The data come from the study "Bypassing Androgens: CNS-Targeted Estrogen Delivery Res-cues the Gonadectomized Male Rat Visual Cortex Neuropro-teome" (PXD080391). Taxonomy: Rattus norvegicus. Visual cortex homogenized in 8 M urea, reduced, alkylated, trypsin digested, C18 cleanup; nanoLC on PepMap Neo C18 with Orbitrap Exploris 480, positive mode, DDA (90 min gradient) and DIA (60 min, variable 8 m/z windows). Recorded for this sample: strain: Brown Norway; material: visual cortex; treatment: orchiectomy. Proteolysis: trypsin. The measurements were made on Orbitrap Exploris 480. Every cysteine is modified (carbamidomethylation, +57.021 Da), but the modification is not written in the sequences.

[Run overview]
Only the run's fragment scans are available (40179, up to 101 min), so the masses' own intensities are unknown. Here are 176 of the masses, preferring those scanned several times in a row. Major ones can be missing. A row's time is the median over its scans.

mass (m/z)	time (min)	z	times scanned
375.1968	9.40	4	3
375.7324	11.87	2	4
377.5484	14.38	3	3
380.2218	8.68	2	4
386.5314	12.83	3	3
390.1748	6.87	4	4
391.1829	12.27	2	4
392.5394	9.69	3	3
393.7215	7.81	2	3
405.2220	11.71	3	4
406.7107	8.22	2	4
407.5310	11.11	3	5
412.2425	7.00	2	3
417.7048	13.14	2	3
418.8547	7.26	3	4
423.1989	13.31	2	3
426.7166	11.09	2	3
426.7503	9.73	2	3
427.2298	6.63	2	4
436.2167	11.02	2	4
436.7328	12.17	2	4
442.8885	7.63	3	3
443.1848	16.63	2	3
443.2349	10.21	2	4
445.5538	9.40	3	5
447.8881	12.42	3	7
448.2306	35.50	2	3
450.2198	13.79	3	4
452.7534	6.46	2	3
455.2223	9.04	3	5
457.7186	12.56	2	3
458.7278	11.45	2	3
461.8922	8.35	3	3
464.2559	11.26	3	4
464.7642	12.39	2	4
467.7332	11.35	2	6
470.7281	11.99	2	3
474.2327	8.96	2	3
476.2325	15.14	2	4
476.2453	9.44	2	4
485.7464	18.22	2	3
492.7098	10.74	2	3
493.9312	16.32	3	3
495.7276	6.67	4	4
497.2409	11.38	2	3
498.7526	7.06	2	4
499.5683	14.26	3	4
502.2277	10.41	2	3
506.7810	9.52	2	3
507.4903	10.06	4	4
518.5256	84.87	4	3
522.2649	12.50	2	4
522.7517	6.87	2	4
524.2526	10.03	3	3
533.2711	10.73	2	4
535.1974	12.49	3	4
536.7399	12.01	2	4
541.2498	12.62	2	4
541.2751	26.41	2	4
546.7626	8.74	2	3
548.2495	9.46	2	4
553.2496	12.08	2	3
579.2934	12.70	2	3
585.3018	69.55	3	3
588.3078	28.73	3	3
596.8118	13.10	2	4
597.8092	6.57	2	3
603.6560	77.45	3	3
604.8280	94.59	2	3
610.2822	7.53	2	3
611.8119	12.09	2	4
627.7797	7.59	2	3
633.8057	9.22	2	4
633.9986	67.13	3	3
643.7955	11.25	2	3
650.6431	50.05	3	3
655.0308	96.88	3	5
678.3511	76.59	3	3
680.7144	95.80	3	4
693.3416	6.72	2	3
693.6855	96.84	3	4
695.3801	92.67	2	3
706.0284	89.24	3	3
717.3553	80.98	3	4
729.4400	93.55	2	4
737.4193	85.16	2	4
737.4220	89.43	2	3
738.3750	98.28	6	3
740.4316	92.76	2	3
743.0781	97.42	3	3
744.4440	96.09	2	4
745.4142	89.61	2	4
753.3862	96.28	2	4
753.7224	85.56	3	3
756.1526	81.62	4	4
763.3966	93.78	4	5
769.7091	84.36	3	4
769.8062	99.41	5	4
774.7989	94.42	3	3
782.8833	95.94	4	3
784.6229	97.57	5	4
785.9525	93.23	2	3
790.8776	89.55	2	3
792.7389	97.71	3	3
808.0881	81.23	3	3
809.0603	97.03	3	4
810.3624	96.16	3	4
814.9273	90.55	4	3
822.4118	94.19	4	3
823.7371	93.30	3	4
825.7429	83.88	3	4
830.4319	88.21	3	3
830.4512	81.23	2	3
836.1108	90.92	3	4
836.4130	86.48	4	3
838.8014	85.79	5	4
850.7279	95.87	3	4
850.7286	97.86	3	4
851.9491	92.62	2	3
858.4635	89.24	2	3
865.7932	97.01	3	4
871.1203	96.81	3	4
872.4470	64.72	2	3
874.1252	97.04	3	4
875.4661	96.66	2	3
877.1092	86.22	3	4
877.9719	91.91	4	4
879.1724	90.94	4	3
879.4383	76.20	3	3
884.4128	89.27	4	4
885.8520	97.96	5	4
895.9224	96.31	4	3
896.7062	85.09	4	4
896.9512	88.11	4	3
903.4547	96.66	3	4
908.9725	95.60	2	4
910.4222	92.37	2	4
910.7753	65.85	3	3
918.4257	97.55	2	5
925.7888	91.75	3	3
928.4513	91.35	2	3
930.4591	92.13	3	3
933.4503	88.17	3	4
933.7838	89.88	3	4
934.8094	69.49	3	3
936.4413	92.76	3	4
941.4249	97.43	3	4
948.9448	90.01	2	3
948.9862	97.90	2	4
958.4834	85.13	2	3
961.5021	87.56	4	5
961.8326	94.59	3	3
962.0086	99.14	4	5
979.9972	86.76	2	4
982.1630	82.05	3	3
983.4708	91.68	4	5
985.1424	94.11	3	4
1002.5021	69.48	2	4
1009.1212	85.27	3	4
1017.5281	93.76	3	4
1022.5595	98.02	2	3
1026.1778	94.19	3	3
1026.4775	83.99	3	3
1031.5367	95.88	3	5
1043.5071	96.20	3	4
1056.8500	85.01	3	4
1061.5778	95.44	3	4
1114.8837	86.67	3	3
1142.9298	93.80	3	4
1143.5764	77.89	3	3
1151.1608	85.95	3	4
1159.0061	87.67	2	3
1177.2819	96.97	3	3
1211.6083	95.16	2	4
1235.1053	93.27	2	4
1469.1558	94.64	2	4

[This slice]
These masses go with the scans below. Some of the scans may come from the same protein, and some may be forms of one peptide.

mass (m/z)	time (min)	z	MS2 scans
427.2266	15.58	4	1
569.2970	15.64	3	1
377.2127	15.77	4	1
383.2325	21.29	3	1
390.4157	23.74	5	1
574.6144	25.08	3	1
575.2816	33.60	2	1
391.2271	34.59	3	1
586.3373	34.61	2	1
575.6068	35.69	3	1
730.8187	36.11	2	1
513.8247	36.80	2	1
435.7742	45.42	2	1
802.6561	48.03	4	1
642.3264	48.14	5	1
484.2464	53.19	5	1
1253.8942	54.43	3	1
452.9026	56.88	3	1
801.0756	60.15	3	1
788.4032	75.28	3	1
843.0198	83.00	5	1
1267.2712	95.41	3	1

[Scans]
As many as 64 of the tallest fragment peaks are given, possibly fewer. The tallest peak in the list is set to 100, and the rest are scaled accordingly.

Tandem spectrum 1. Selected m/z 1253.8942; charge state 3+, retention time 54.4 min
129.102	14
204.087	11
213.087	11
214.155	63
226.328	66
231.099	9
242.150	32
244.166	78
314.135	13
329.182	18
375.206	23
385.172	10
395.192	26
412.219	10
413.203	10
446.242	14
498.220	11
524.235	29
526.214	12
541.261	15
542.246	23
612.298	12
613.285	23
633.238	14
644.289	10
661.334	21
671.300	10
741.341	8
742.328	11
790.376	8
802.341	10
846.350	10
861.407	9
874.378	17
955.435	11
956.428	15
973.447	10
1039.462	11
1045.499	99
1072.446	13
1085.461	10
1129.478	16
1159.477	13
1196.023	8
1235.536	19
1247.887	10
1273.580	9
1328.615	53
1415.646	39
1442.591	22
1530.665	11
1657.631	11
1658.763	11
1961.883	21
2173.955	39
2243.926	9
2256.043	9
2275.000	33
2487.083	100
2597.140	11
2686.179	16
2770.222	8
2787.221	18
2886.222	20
Peaks accounted for:
- y2+ +PK, 244.166
- y3+ +M, 375.206
- y4+ +A, 446.242
- y6+ +SQ, 661.334
- y7+ +E, 790.376
- y8+ +A, 861.407
- y10+ +PS, 1045.499
- y13+ +PGE, 1328.615
- y14+ +S, 1415.646
- y15+ +D, 1530.665
- y16+ +K, 1658.763
- y19+ +STD, 1961.883
- y21+ +PD, 2173.955
- y22+ +T, 2275.000
- y24+ +PD, 2487.083
- y26+ +AQ, 2686.179
- y27+ +T, 2787.221
- b2+ +QL, 242.150
- b3+ +S, 329.182
- b8+, 874.378
- b9+ +V, 973.447
- b12+ +TAQ, 1273.580
- y1-H2O+, 129.102
- y24-NH3++, 1235.536
- y25-H2O+, 2597.140
- y27-NH3+, 2770.222
- b4-H2O+, 412.219
- b4-NH3+, 413.203
- b5-H2O+, 541.261
- b5-NH3+, 542.246
- b6-H2O+, 612.298
- b6-NH3+, 613.285
- b7-H2O+, 741.341
- b7-NH3+, 742.328
- b9-H2O+, 955.435
- b9-NH3+, 956.428
- a2+, 214.155
- precursor-H2O+++, 1247.887
- internal PD, 213.087
- internal TE, 231.099
- internal PDT, 314.135
- internal EPSA, 385.172
- internal PDTPD, 526.214
- internal PDSTDK, 644.289
Possible sequences:
1. QLSTEAEDVTAQPDTPDSTDKDSPGEPSAESQAMPK: almost certain

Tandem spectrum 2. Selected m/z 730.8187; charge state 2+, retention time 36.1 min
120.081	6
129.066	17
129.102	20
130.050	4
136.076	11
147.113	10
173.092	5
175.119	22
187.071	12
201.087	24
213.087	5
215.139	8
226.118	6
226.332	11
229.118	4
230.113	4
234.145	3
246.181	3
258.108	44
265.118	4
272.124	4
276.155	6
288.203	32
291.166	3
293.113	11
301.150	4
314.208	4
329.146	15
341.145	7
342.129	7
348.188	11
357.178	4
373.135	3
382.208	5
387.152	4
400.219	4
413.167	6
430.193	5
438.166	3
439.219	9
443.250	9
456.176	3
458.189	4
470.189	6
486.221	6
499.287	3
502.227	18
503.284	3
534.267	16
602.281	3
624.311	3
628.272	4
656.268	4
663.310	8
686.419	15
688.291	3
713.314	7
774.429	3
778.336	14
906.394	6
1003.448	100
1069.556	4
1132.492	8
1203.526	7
Peaks accounted for:
- y1+ +K, 147.113
- y2+ +S, 234.145
- y3+ +G, 291.166
- y4+ +G, 348.188
- y5+ +W, 534.267
- y6+ +E, 663.310
- y7+ +D, 778.336
- y8+ +Q, 906.394
- y9+ +P, 1003.448
- y9++, 502.227
- y10+ +E, 1132.492
- y11+ +A, 1203.526
- b2+ +AG, 129.066
- b3+ +E, 258.108
- b4+ +A, 329.146
- b5+ +E, 458.189
- y1-H2O+, 129.102
- a3+, 230.113
- a4+, 301.150
- a5+, 430.193
- internal EA-CO, 173.092
- internal GE, 187.071
- internal EA, 201.087
- internal PQ, 226.118
- internal PQD, 341.145
- internal QDE, 373.135
- internal GEAE, 387.152
- internal EPQD, 470.189
- internal PQDEW, 656.268
Possible sequences:
1. AGEAEPQDEWGGSK: almost certain

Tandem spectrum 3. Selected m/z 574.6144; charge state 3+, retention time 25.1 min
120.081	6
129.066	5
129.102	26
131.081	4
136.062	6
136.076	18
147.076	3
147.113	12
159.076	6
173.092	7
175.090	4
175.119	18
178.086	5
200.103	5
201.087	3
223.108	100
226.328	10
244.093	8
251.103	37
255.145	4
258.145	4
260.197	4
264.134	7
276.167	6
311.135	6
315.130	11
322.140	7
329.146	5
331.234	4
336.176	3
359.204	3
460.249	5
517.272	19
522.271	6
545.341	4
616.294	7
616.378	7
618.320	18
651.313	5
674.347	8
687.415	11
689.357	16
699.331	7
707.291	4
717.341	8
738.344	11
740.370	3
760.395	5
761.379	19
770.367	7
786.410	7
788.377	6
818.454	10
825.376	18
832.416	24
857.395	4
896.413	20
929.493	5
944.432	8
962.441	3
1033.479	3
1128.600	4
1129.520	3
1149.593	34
Peaks accounted for:
- y1+ +R, 175.119
- y3+ +SP, 359.204
- y4+ +T, 460.249
- y5+ +G, 517.272
- y6+ +T, 618.320
- y7+ +A, 689.357
- y8+ +A, 760.395
- b6+, 616.294
- b7+ +T, 717.341
- b8+ +A, 788.377
- b10+ +SS, 962.441
- b11+ +A, 1033.479
- y7-H2O++, 336.176
- b3-H2O+, 255.145
- b7-H2O+, 699.331
- b8-H2O+, 770.367
- b9-H2O+, 857.395
- b10-H2O+, 944.432
Possible sequences:
1. KGSDEVTASSAATGTSPR: almost certain
Looks chimeric with: SYASSETM(ox)VR [z=2] - b2+ 251.103, b3+ 322.140, y4+ 522.271, y5+ 651.313, y6+ 738.344, y7+ 825.376, y8+ 896.413

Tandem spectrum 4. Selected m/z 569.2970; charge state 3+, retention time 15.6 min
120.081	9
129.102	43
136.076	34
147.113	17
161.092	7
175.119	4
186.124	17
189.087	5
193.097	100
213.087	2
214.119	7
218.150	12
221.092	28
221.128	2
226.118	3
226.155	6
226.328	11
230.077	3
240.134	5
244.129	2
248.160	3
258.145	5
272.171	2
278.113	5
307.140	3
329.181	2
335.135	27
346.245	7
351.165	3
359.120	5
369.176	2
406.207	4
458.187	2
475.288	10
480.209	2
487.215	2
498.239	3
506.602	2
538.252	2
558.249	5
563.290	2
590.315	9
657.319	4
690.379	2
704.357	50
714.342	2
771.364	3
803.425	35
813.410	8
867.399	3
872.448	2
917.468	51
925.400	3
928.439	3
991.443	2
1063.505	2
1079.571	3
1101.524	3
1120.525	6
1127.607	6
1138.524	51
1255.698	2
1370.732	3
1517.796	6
Peaks accounted for:
- y1+ +K, 147.113
- y2+ +T, 248.160
- y6+, 690.379
- y10+, 1127.607
- y11+ +K, 1255.698
- y12+ +D, 1370.732
- y13+ +F, 1517.796
- y13+++, 506.602
- b2+ +ST, 189.087
- y1-H2O+, 129.102
- a2+, 161.092
- precursor-H2O+++, 563.290
- imm F, 120.081
Possible sequences:
1. STFDKPKPDGEQKTK: highly likely

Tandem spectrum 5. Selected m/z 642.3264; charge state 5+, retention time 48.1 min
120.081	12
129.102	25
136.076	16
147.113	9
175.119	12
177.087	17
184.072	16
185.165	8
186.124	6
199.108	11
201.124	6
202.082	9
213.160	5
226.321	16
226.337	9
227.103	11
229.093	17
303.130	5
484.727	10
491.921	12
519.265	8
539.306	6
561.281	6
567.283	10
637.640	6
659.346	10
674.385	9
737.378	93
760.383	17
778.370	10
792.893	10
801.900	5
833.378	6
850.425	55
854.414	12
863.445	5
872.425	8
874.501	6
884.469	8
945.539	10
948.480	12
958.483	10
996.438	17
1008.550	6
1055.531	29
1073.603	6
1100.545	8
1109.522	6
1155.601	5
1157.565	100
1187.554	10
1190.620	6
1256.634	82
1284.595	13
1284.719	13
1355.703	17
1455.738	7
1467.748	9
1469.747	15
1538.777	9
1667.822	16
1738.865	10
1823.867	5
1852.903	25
Peaks accounted for:
- y1+ +R, 175.119
- y7+, 884.469
- y9+ +SE, 1100.545
- y10+ +G, 1157.565
- y11+ +V, 1256.634
- y12+ +V, 1355.703
- y13+ +N, 1469.747
- y23+++, 850.425
- b2+ +SN, 202.082
- b3+ +T, 303.130
- b6+ +LSR, 659.346
- b13+, 1467.748
- b14+ +A, 1538.777
- b15+ +E, 1667.822
- b16+ +A, 1738.865
- b17+ +N, 1852.903
- y4-NH3+, 539.306
- b2-H2O+, 184.072
- internal EP-CO, 199.108
- internal LS, 201.124
- internal EP, 227.103
Possible sequences:
1. SNTLSRPKEPLEDAEANVVGSEAEQPQRR: highly likely
Looks chimeric with: IPNQFQGSPPTPSDQSVK [z=3] - y1+ 147.113, y7+ 760.383, b8+ 872.425, y9+ 958.483, y10+ 1055.531

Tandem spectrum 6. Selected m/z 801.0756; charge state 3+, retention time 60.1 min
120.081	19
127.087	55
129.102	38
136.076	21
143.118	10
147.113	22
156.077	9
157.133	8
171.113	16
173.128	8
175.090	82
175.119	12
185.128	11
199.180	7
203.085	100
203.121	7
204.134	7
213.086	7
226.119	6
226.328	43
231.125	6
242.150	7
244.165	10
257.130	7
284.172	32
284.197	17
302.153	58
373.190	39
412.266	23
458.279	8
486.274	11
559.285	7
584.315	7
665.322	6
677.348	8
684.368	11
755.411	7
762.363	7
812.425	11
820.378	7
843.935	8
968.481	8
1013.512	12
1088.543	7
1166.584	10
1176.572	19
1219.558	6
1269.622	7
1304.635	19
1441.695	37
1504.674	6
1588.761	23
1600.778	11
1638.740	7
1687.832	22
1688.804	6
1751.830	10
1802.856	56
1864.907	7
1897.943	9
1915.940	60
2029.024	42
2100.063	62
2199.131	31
Peaks accounted for:
- y1+ +K, 147.113
- y2+ +H, 284.172
- y3+ +K, 412.266
- y5+ +GD, 584.315
- y9+, 1013.512
- y10+ +Y, 1176.572
- y11+ +Q, 1304.635
- y12+ +H, 1441.695
- y13+ +F, 1588.761
- y14+ +V, 1687.832
- y15+ +D, 1802.856
- y16+ +I, 1915.940
- y17+ +L, 2029.024
- y18+ +A, 2100.063
- y19+ +V, 2199.131
- b2+ +AM, 203.085
- b3+ +V, 302.153
- b4+ +A, 373.190
- b5+ +L, 486.274
- y1-H2O+, 129.102
- y16-H2O+, 1897.943
- a2+, 175.090
- a5+, 458.279
- internal VA-CO, 143.118
- internal AL-CO, 157.133
- internal VA, 171.113
- internal AL, 185.128
- internal VAL, 284.197
- imm F, 120.081
- imm Y, 136.076
Possible sequences:
1. AMVALIDVFHQYSGREGDKHK: almost certain

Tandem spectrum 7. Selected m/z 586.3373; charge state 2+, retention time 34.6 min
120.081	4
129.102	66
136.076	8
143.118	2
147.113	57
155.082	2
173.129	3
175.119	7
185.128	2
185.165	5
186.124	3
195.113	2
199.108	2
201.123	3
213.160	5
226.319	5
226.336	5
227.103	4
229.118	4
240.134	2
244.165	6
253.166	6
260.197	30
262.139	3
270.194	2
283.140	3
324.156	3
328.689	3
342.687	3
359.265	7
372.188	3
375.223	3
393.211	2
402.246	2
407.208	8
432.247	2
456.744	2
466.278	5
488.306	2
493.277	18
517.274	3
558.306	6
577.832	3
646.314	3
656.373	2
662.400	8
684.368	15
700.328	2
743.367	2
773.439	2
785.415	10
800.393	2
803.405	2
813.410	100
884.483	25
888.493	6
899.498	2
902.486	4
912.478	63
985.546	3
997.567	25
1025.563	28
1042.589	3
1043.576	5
Peaks accounted for:
- y1+ +K, 147.113
- y2+ +L, 260.197
- y3+ +V, 359.265
- y4+ +E, 488.306
- y7+ +GEV, 773.439
- y8+ +E, 902.486
- b2+ +IR, 270.194
- b6+, 684.368
- b6++, 342.687
- b7+ +E, 813.410
- b7++, 407.208
- b8+ +V, 912.478
- b8++, 456.744
- b9+ +L, 1025.563
- y1-H2O+, 129.102
- b2-NH3+, 253.166
- a6+, 656.373
- a7+, 785.415
- a8+, 884.483
- a9+, 997.567
- internal VL-CO, 185.165
- internal EV-CO, 201.123
- internal VL, 213.160
- internal EV, 229.118
Possible sequences:
1. IREGEVEVLK: almost certain

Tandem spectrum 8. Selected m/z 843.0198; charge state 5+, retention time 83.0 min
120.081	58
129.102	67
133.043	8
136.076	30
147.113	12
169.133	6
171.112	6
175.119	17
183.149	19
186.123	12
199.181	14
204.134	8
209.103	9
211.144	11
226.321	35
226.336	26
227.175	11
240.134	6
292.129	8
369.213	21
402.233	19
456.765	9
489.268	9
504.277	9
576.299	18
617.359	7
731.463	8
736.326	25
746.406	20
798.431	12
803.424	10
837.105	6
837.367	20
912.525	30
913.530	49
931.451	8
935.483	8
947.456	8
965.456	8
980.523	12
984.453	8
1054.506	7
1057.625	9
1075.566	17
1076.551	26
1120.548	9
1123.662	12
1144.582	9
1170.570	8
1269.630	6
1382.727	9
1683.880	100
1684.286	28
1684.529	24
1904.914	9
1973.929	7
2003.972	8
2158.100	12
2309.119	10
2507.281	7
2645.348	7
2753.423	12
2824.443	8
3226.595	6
Peaks accounted for:
- y1+ +K, 147.113
- y2+ +G, 204.134
- y4+ +PT, 402.233
- y5+ +S, 489.268
- y6+ +S, 576.299
- y7+ +C, 736.326
- y8+ +T, 837.367
- y9+ +F, 984.453
- b2+ +LL, 227.175
- b7+, 798.431
- b14++, 746.406
- b26+, 2753.423
- b27+ +A, 2824.443
- b31+, 3226.595
- b36++, 1904.914
- b38++ +PT, 2003.972
- y1-H2O+, 129.102
- y2-H2O+, 186.123
- b24-H2O+, 2507.281
- a2+, 199.181
- internal ITGP, 369.213
- imm F, 120.081
- imm C(cam), 133.043
Possible sequences:
1. LLEKNEAITGPLPDSPKPMGIDHAIDALSSDFTCSSPTGK at M+1: highly likely

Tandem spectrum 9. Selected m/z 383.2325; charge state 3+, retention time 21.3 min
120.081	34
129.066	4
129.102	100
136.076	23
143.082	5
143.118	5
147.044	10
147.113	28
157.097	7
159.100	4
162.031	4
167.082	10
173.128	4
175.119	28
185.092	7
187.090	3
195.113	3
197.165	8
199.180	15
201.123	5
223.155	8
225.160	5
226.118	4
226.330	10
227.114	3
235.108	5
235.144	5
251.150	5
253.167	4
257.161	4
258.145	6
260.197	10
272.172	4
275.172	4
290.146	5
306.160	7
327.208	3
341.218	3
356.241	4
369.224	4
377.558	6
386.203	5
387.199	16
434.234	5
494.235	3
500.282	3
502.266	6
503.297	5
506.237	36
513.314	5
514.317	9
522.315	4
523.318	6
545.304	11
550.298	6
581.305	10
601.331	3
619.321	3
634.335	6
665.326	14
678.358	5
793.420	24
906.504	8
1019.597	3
Peaks accounted for:
- y1+ +K, 147.113
- y2+ +Q, 275.172
- y4+ +FQ, 550.298
- y5+ +D, 665.326
- y6+ +K, 793.420
- y7+ +I, 906.504
- y8+ +L, 1019.597
- y1-H2O+, 129.102
- y2-H2O+, 257.161
- y2-NH3+, 258.145
- y3-NH3+, 386.203
- b2-NH3+, 225.160
- precursor-NH3+++, 377.558
- imm F, 120.081
Possible sequences:
1. KLIKDFQQK: almost certain

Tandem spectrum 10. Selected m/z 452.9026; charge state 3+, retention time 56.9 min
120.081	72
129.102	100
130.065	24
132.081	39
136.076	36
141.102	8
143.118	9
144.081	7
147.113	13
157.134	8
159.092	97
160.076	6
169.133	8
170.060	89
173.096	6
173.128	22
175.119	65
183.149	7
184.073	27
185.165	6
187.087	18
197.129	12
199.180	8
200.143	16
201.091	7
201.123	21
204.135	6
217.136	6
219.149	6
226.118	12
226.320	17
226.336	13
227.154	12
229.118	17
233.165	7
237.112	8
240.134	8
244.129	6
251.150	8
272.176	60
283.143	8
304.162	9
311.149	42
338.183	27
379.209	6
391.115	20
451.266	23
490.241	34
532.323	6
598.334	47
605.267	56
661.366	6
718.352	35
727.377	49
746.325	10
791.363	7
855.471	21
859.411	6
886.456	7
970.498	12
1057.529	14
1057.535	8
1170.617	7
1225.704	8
Peaks accounted for:
- y1+ +R, 175.119
- y2+ +Y, 338.183
- y3+ +I, 451.266
- y4+ +F, 598.334
- y5+ +E, 727.377
- y6+ +K, 855.471
- y7+ +D, 970.498
- y8+ +S, 1057.529
- y9+ +I, 1170.617
- a2+, 272.176
- imm F, 120.081
- imm Y, 136.076
- imm W, 159.092
Possible sequences:
1. WISDKEFIYR: almost certain

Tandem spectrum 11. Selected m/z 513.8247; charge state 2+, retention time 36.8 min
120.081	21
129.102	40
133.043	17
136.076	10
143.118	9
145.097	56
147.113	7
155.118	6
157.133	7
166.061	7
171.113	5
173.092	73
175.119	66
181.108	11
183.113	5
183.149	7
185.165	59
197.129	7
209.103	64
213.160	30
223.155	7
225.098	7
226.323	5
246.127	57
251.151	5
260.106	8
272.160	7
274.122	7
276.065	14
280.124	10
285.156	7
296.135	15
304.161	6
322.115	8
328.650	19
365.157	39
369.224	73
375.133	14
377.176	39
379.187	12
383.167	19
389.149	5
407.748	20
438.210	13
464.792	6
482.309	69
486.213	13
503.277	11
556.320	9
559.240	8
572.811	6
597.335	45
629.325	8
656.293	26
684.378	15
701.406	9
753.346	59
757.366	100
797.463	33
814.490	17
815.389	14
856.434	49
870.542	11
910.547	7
Peaks accounted for:
- y1+ +R, 175.119
- y5+, 701.406
- y6+ +L, 814.490
- y6++, 407.748
- b2+ +VI, 213.160
- y4-NH3+, 556.320
- y5-NH3+, 684.378
- y6-NH3+, 797.463
- y7-NH3+, 910.547
- a2+, 185.165
Possible sequences:
1. VILQELRR: highly likely

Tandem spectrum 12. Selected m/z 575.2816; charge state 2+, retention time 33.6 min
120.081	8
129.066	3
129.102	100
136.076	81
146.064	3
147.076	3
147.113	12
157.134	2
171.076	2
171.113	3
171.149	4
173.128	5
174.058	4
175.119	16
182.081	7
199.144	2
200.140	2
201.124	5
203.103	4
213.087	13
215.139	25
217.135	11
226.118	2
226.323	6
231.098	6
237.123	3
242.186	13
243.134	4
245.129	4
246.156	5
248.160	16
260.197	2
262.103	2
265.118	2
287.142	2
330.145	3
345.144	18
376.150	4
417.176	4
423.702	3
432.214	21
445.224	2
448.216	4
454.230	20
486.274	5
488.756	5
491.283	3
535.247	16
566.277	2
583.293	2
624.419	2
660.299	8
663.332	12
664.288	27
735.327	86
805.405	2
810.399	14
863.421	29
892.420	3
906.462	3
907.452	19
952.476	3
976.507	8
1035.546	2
Peaks accounted for:
- y1+ +R, 175.119
- y4+ +SGE, 448.216
- y5+ +S, 535.247
- y6+ +E, 664.288
- y7+ +A, 735.327
- y8+ +K, 863.421
- y8++, 432.214
- y9+ +L, 976.507
- y9++, 488.756
- b1+ +(ac)-M, 174.058
- b2+ +L, 287.142
- b4+ +KA, 486.274
- b8++, 423.702
- a1+, 146.064
- precursor-H2O++, 566.277
Possible sequences:
1. (ac)-MLKAESSGER: almost certain

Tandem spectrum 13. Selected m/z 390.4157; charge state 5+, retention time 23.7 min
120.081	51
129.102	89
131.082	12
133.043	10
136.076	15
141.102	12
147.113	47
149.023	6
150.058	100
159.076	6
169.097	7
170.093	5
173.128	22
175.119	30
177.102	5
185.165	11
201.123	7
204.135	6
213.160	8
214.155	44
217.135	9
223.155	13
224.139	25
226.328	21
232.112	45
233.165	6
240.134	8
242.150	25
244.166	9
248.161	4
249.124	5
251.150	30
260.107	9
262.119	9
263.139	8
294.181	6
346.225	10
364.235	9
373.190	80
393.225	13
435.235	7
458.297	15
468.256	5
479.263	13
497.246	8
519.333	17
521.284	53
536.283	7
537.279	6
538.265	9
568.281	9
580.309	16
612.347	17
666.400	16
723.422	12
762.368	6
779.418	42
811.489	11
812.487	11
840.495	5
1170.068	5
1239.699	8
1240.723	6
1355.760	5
Peaks accounted for:
- y1+ +K, 147.113
- y2+ +T, 248.161
- y4+ +PL, 458.297
- y7+ +PEK, 812.487
- y11+, 1240.723
- y12+ +D, 1355.760
- b2+ +HL, 251.150
- b3+ +L, 364.235
- b4+ +D, 479.263
- b4++, 240.134
- y1-H2O+, 129.102
- b3-H2O+, 346.225
- a2+, 223.155
Possible sequences:
1. HLLDNDGKDKPEKPLTK: almost certain

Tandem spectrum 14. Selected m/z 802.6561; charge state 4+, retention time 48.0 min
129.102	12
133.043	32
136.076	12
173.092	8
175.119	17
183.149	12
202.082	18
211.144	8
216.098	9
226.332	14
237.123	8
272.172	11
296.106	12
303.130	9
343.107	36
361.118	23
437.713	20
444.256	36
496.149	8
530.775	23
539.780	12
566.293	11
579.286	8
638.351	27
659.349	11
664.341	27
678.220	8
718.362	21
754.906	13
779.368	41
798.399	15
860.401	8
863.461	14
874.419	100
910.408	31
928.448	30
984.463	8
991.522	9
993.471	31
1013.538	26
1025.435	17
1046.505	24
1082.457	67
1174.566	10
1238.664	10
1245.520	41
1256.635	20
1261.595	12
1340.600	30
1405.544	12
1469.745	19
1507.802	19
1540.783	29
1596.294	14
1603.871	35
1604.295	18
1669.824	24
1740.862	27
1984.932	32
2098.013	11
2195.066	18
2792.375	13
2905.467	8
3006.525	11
The same neutral mass as scan 5, at another charge and at about the same time. The peaks in common include scan 5's b2+, b3+, b6+, y1+, y11+ and y13+.
Peaks accounted for:
- y1+ +R, 175.119
- y10++, 579.286
- y11+ +V, 1256.635
- y13+ +NV, 1469.745
- y14+ +A, 1540.783
- y15+ +E, 1669.824
- y16+ +A, 1740.862
- y17++ +D, 928.448
- y18+ +E, 1984.932
- y19+ +L, 2098.013
- y25+, 2792.375
- y26+ +L, 2905.467
- y27+ +T, 3006.525
- b2+ +SN, 202.082
- b3+ +T, 303.130
- b6+ +LSR, 659.349
- b9+ +PKE, 1013.538
- y18-NH3++, 984.463
- precursor-NH3++++, 798.399
- precursor++, 1604.295
Possible sequences:
1. SNTLSRPKEPLEDAEANVVGSEAEQPQRR: almost certain
Looks chimeric with: EACYGDM(ox)DGYPGVR [z=2] - b3+ 361.118, y8+ 910.408, y9+ 1025.435, y10+ 1082.457, y11+ 1245.520, y12+ 1405.544

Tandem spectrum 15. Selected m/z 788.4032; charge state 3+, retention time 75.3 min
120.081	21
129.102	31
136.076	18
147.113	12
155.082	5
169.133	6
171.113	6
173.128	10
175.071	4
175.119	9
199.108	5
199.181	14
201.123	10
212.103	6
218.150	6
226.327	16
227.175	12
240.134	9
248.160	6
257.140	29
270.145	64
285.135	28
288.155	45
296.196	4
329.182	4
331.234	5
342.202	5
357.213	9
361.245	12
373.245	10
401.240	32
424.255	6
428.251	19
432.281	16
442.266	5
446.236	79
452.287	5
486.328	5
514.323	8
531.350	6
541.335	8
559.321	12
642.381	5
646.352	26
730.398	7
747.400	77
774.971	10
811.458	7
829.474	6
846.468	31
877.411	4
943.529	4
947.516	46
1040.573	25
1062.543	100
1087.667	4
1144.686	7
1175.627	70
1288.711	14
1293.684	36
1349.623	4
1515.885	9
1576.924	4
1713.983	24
Peaks accounted for:
- y1+ +K, 147.113
- y2+ +A, 218.150
- y3+ +I, 331.234
- y8+, 829.474
- y9+ +N, 943.529
- y10+ +P, 1040.573
- y1-H2O+, 129.102
- y2-NH3+, 201.123
- b4-NH3+, 452.287
- b6-NH3+, 730.398
- imm F, 120.081
Possible sequences:
1. IKNLFMQMGMEPNENAAIIAK: highly likely
Looks chimeric with: SSLLLDTVTSIPSSR [z=2] - b2+ 175.071, y1+ 175.119, b3+ 288.155, b4+ 401.240, y4+ 446.236, b5+ 514.323, y5+ 559.321, y6+ 646.352, y7+ 747.400, y8+ 846.468, y9+ 947.516, y10+ 1062.543, y11+ 1175.627, y12+ 1288.711

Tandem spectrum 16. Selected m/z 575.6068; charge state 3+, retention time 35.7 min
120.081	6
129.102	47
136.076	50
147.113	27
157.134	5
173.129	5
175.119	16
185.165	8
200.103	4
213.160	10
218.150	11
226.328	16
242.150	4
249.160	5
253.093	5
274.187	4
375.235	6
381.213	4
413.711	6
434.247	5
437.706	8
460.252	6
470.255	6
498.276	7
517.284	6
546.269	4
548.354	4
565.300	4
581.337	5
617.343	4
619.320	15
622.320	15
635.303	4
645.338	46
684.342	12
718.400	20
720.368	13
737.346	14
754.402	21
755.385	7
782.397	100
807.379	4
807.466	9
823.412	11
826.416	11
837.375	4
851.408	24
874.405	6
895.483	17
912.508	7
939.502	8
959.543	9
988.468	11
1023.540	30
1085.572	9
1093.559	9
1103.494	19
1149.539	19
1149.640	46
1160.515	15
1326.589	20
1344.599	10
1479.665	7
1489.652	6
Peaks accounted for:
- y1+ +K, 147.113
- y2+ +A, 218.150
- y3+ +Y, 381.213
- y5+ +PS, 565.300
- y6+ +G, 622.320
- y7+ +D, 737.346
- y8+ +H, 874.405
- y8++, 437.706
- b5+, 619.320
- b6+ +T, 720.368
- b7+ +M, 851.408
- b8+ +H, 988.468
- b9+ +D, 1103.494
- b10+ +G, 1160.515
- b12+ +PS, 1344.599
- y1-H2O+, 129.102
- b12-H2O+, 1326.589
- b13-H2O+, 1489.652
- a2+, 173.129
- a7+, 823.412
- imm F, 120.081
- imm Y, 136.076
Possible sequences:
1. ISRFDTMHDGPSYAK: almost certain

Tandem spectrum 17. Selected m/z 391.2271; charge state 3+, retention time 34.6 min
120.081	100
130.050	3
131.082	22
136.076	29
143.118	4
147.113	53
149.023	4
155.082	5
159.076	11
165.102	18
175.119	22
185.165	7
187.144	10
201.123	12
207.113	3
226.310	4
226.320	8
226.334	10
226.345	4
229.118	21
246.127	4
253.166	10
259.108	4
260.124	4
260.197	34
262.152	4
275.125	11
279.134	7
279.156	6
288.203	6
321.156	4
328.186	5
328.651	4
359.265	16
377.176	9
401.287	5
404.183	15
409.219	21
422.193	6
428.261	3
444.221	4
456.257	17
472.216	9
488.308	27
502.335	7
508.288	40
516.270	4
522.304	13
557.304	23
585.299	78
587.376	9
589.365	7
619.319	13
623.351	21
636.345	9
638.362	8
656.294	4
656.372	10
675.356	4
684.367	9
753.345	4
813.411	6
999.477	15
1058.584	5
The same neutral mass as scan 7, at another charge and at about the same time. The peaks in common include scan 7's b6+, b7+, y1+, y2+, y3+ and y4+.
Peaks accounted for:
- y1+ +K, 147.113
- y2+ +L, 260.197
- y3+ +V, 359.265
- y4+ +E, 488.308
- y5+ +V, 587.376
- y9+, 1058.584
- b4+, 456.257
- b5+ +E, 585.299
- b6+ +V, 684.367
- b7+ +E, 813.411
- b2-NH3+, 253.166
- a4+, 428.261
- a5+, 557.304
- a6+, 656.372
- internal VEV, 328.186
- internal REGE, 472.216
Possible sequences:
1. IREGEVEVLK: almost certain

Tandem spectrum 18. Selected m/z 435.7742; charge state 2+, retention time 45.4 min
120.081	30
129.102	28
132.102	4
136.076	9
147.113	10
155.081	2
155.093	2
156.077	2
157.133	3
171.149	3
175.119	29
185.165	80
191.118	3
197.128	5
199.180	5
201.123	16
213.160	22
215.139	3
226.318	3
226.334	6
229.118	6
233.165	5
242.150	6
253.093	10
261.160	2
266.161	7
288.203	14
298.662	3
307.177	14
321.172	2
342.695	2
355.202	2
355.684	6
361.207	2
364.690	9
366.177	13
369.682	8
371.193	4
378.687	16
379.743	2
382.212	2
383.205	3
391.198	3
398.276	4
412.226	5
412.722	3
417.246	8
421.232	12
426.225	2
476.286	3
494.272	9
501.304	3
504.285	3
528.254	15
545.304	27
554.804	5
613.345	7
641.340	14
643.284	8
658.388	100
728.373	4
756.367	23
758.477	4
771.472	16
Relative to scan 11, this peptide measures about 156.10 Da lighter. Recurring here: scan 11's b2+ and y1+. Moved by the same mass: scan 11's y5+ to 545.304 (y4+ here), y6+ to 658.388 (y5+ here).
Peaks accounted for:
- y1+ +R, 175.119
- y2+ +L, 288.203
- y3+ +E, 417.246
- y4+ +Q, 545.304
- y5+ +L, 658.388
- y6+ +I, 771.472
- b2+ +VI, 213.160
- a2+, 185.165
- internal LQ, 242.150
- internal LQE, 371.193
Possible sequences:
1. VILQELR: almost certain

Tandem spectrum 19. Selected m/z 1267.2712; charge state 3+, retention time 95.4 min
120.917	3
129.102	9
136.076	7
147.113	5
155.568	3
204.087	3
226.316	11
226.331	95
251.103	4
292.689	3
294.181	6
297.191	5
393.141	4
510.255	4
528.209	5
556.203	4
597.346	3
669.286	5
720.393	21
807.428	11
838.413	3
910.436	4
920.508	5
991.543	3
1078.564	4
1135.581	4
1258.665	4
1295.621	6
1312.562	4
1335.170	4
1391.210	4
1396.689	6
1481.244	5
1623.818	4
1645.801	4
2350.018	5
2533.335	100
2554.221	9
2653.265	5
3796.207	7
Peaks accounted for:
- y1+ +K, 147.113
- y2+ +F, 294.181
- y4+ +TD, 510.255
- y6+ +PI, 720.393
- y7+ +S, 807.428
- y8+ +L, 920.508
- y9+ +A, 991.543
- y10+ +S, 1078.564
- y12+ +CG, 1295.621
- y13+ +T, 1396.689
- y24+, 2554.221
- b4+, 393.141
- b5+ +Y, 556.203
- b6+ +L, 669.286
- b31++, 1645.801
- y1-H2O+, 129.102
- a2+, 251.103
- a5+, 528.209
- internal PAK, 297.191
- imm Y, 136.076
Possible sequences:
1. DYGGYLSTYILPAKGENQGQTFTCGSALSPITDFK: highly likely

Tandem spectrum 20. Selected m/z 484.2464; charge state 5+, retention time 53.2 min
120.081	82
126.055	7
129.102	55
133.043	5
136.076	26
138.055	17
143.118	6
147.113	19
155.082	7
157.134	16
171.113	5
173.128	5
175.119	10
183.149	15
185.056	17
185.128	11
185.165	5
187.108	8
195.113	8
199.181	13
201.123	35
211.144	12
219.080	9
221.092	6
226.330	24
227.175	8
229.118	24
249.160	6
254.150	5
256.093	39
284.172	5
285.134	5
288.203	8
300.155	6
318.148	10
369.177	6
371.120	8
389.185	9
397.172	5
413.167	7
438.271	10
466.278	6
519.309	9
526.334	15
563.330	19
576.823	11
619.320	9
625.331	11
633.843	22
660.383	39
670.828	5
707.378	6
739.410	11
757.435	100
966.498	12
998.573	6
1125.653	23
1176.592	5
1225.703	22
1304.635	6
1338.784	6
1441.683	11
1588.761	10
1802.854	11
Against scan 6, this peptide measures about 15.99 Da heavier. The peaks in common include that scan's y1+, y2+, y11+, y12+, y13+ and y15+. Moved by the same mass: scan 6's b2+ to 219.080, b3+ to 318.148, b4+ to 389.185.
Peaks accounted for:
- y1+ +K, 147.113
- y2+ +H, 284.172
- y11+, 1304.635
- y12+ +H, 1441.683
- y13+ +F, 1588.761
- y15+ +DV, 1802.854
- b2+ +AM(ox), 219.080
- b3+ +V, 318.148
- b4+ +A, 389.185
- y1-H2O+, 129.102
- b2-CH4SO+, 155.082
- b3-CH4SO+, 254.150
- b5-CH4SO+, 438.271
- imm F, 120.081
- imm Y, 136.076
Possible sequences:
1. AM(ox)VALIDVFHQYSGREGDKHK: almost certain

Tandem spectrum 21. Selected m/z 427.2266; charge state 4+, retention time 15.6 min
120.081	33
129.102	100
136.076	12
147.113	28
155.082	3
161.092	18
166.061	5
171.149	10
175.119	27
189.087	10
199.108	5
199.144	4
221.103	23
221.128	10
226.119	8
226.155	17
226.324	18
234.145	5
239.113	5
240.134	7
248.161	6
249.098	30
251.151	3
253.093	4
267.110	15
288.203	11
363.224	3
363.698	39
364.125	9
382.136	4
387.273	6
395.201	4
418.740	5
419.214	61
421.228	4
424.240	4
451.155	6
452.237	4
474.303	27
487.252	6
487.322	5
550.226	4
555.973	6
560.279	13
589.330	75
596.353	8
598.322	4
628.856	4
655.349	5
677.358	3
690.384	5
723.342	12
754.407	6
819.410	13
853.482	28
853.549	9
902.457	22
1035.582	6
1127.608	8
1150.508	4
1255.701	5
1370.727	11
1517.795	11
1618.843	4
The same neutral mass as scan 4, at another charge and at about the same time. Shared peaks include scan 4's b2+, y1+, y2+, y6+, y10+, y11+, y12+ and y13+.
Peaks accounted for:
- y1+ +K, 147.113
- y2+ +T, 248.161
- y6+, 690.384
- y8+ +PD, 902.457
- y10+ +PK, 1127.608
- y11+ +K, 1255.701
- y12+ +D, 1370.727
- y13+ +F, 1517.795
- y14+ +T, 1618.843
- b2+ +ST, 189.087
- y1-H2O+, 129.102
- y12-NH3++, 677.358
- a2+, 161.092
- imm F, 120.081
Possible sequences:
1. STFDKPKPDGEQKTK: highly likely
Looks chimeric with: EHDSVLR [z=2] - y1+ 175.119, b2+ 267.110, y2+ 288.203, b3+ 382.136, y3+ 387.273, y4+ 474.303, y5+ 589.330

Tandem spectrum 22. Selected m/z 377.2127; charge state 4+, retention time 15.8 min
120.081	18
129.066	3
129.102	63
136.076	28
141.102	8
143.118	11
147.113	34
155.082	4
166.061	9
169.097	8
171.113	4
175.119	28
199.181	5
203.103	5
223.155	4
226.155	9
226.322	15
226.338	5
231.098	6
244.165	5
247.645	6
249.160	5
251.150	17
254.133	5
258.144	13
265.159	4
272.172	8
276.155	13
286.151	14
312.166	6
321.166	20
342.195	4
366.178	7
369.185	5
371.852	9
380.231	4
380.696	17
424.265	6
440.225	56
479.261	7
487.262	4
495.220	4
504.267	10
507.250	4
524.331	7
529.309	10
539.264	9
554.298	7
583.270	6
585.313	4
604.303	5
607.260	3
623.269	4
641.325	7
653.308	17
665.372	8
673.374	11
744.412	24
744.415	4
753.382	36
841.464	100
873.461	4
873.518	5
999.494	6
Peaks accounted for:
- y1+ +R, 175.119
- y2+ +P, 272.172
- y6+, 673.374
- y7+ +A, 744.412
- y8+ +P, 841.464
- b2+ +(ac)-SR, 286.151
- b4+ +PG, 440.225
- b6+ +PK, 665.372
- y5-NH3+, 585.313
- b3-NH3+, 366.178
- b7-H2O+, 744.415
- b10-H2O++, 487.262
- internal PGPK, 380.231
Possible sequences:
1. (ac)-SRPGPKPAASSRPR: almost certain

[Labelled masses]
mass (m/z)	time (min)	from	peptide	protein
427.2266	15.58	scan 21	STFDKPKPDGEQKTK	Ppp1r9a
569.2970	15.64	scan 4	STFDKPKPDGEQKTK	Ppp1r9a
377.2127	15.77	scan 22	(ac)-SRPGPKPAASSRPR	Cast
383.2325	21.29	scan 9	KLIKDFQQK	Ppp1r9a
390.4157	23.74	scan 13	HLLDNDGKDKPEKPLTK	Cast
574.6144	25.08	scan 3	KGSDEVTASSAATGTSPR	Cast
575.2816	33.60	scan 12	(ac)-MLKAESSGER	Ppp1r9a
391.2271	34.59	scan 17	IREGEVEVLK	Cavin1
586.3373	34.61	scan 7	IREGEVEVLK	Cavin1
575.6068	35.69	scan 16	ISRFDTMHDGPSYAK	Ppp1r9a
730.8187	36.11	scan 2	AGEAEPQDEWGGSK	Ppp1r9a
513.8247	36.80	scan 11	VILQELRR	RCG32122, isoform CRA_a (A6JXL0)
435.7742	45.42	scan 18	VILQELR	RCG32122, isoform CRA_a (A6JXL0)
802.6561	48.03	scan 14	SNTLSRPKEPLEDAEANVVGSEAEQPQRR	Ppp1r9a
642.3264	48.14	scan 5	SNTLSRPKEPLEDAEANVVGSEAEQPQRR	Ppp1r9a
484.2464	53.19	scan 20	AM(ox)VALIDVFHQYSGREGDKHK	S100b
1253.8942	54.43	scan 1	QLSTEAEDVTAQPDTPDSTDKDSPGEPSAESQAMPK	Ppp1r9a
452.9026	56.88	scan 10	WISDKEFIYR	Dpp6
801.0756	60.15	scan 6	AMVALIDVFHQYSGREGDKHK	S100b
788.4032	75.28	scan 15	IKNLFMQMGMEPNENAAIIAK	Ppp1r9a
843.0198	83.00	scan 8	LLEKNEAITGPLPDSPKPMGIDHAIDALSSDFTCSSPTGK at M+1	Cast
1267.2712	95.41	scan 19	DYGGYLSTYILPAKGENQGQTFTCGSALSPITDFK	Dpp6

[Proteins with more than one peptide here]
- Scans 1, 2, 4, 5, 9, 12, 14, 15, 16 and 21: 8 peptides of Neurabin-1 (Ppp1r9a, O35867). These scans cover residues 1-10, 32-46, 66-86, 124-138, 166-179, 298-362 and 770-778 of its 1095 residues.
- Scans 3, 8, 13 and 22: 4 peptides of Calpastatin (Cast, P27321). These scans cover residues 2-15, 42-59, 246-285 and 625-641 of its 713 residues.
- Scans 10 and 19: 2 peptides of A-type potassium channel modulatory protein DPP6 (Dpp6, P46101). These scans cover residues 144-153 and 706-740 of its 859 residues.
- Scans 11 and 18: 2 peptides of RCG32122, isoform CRA_a (rCG_32122, A6JXL0). These scans cover residues 279-286 of its 307 residues.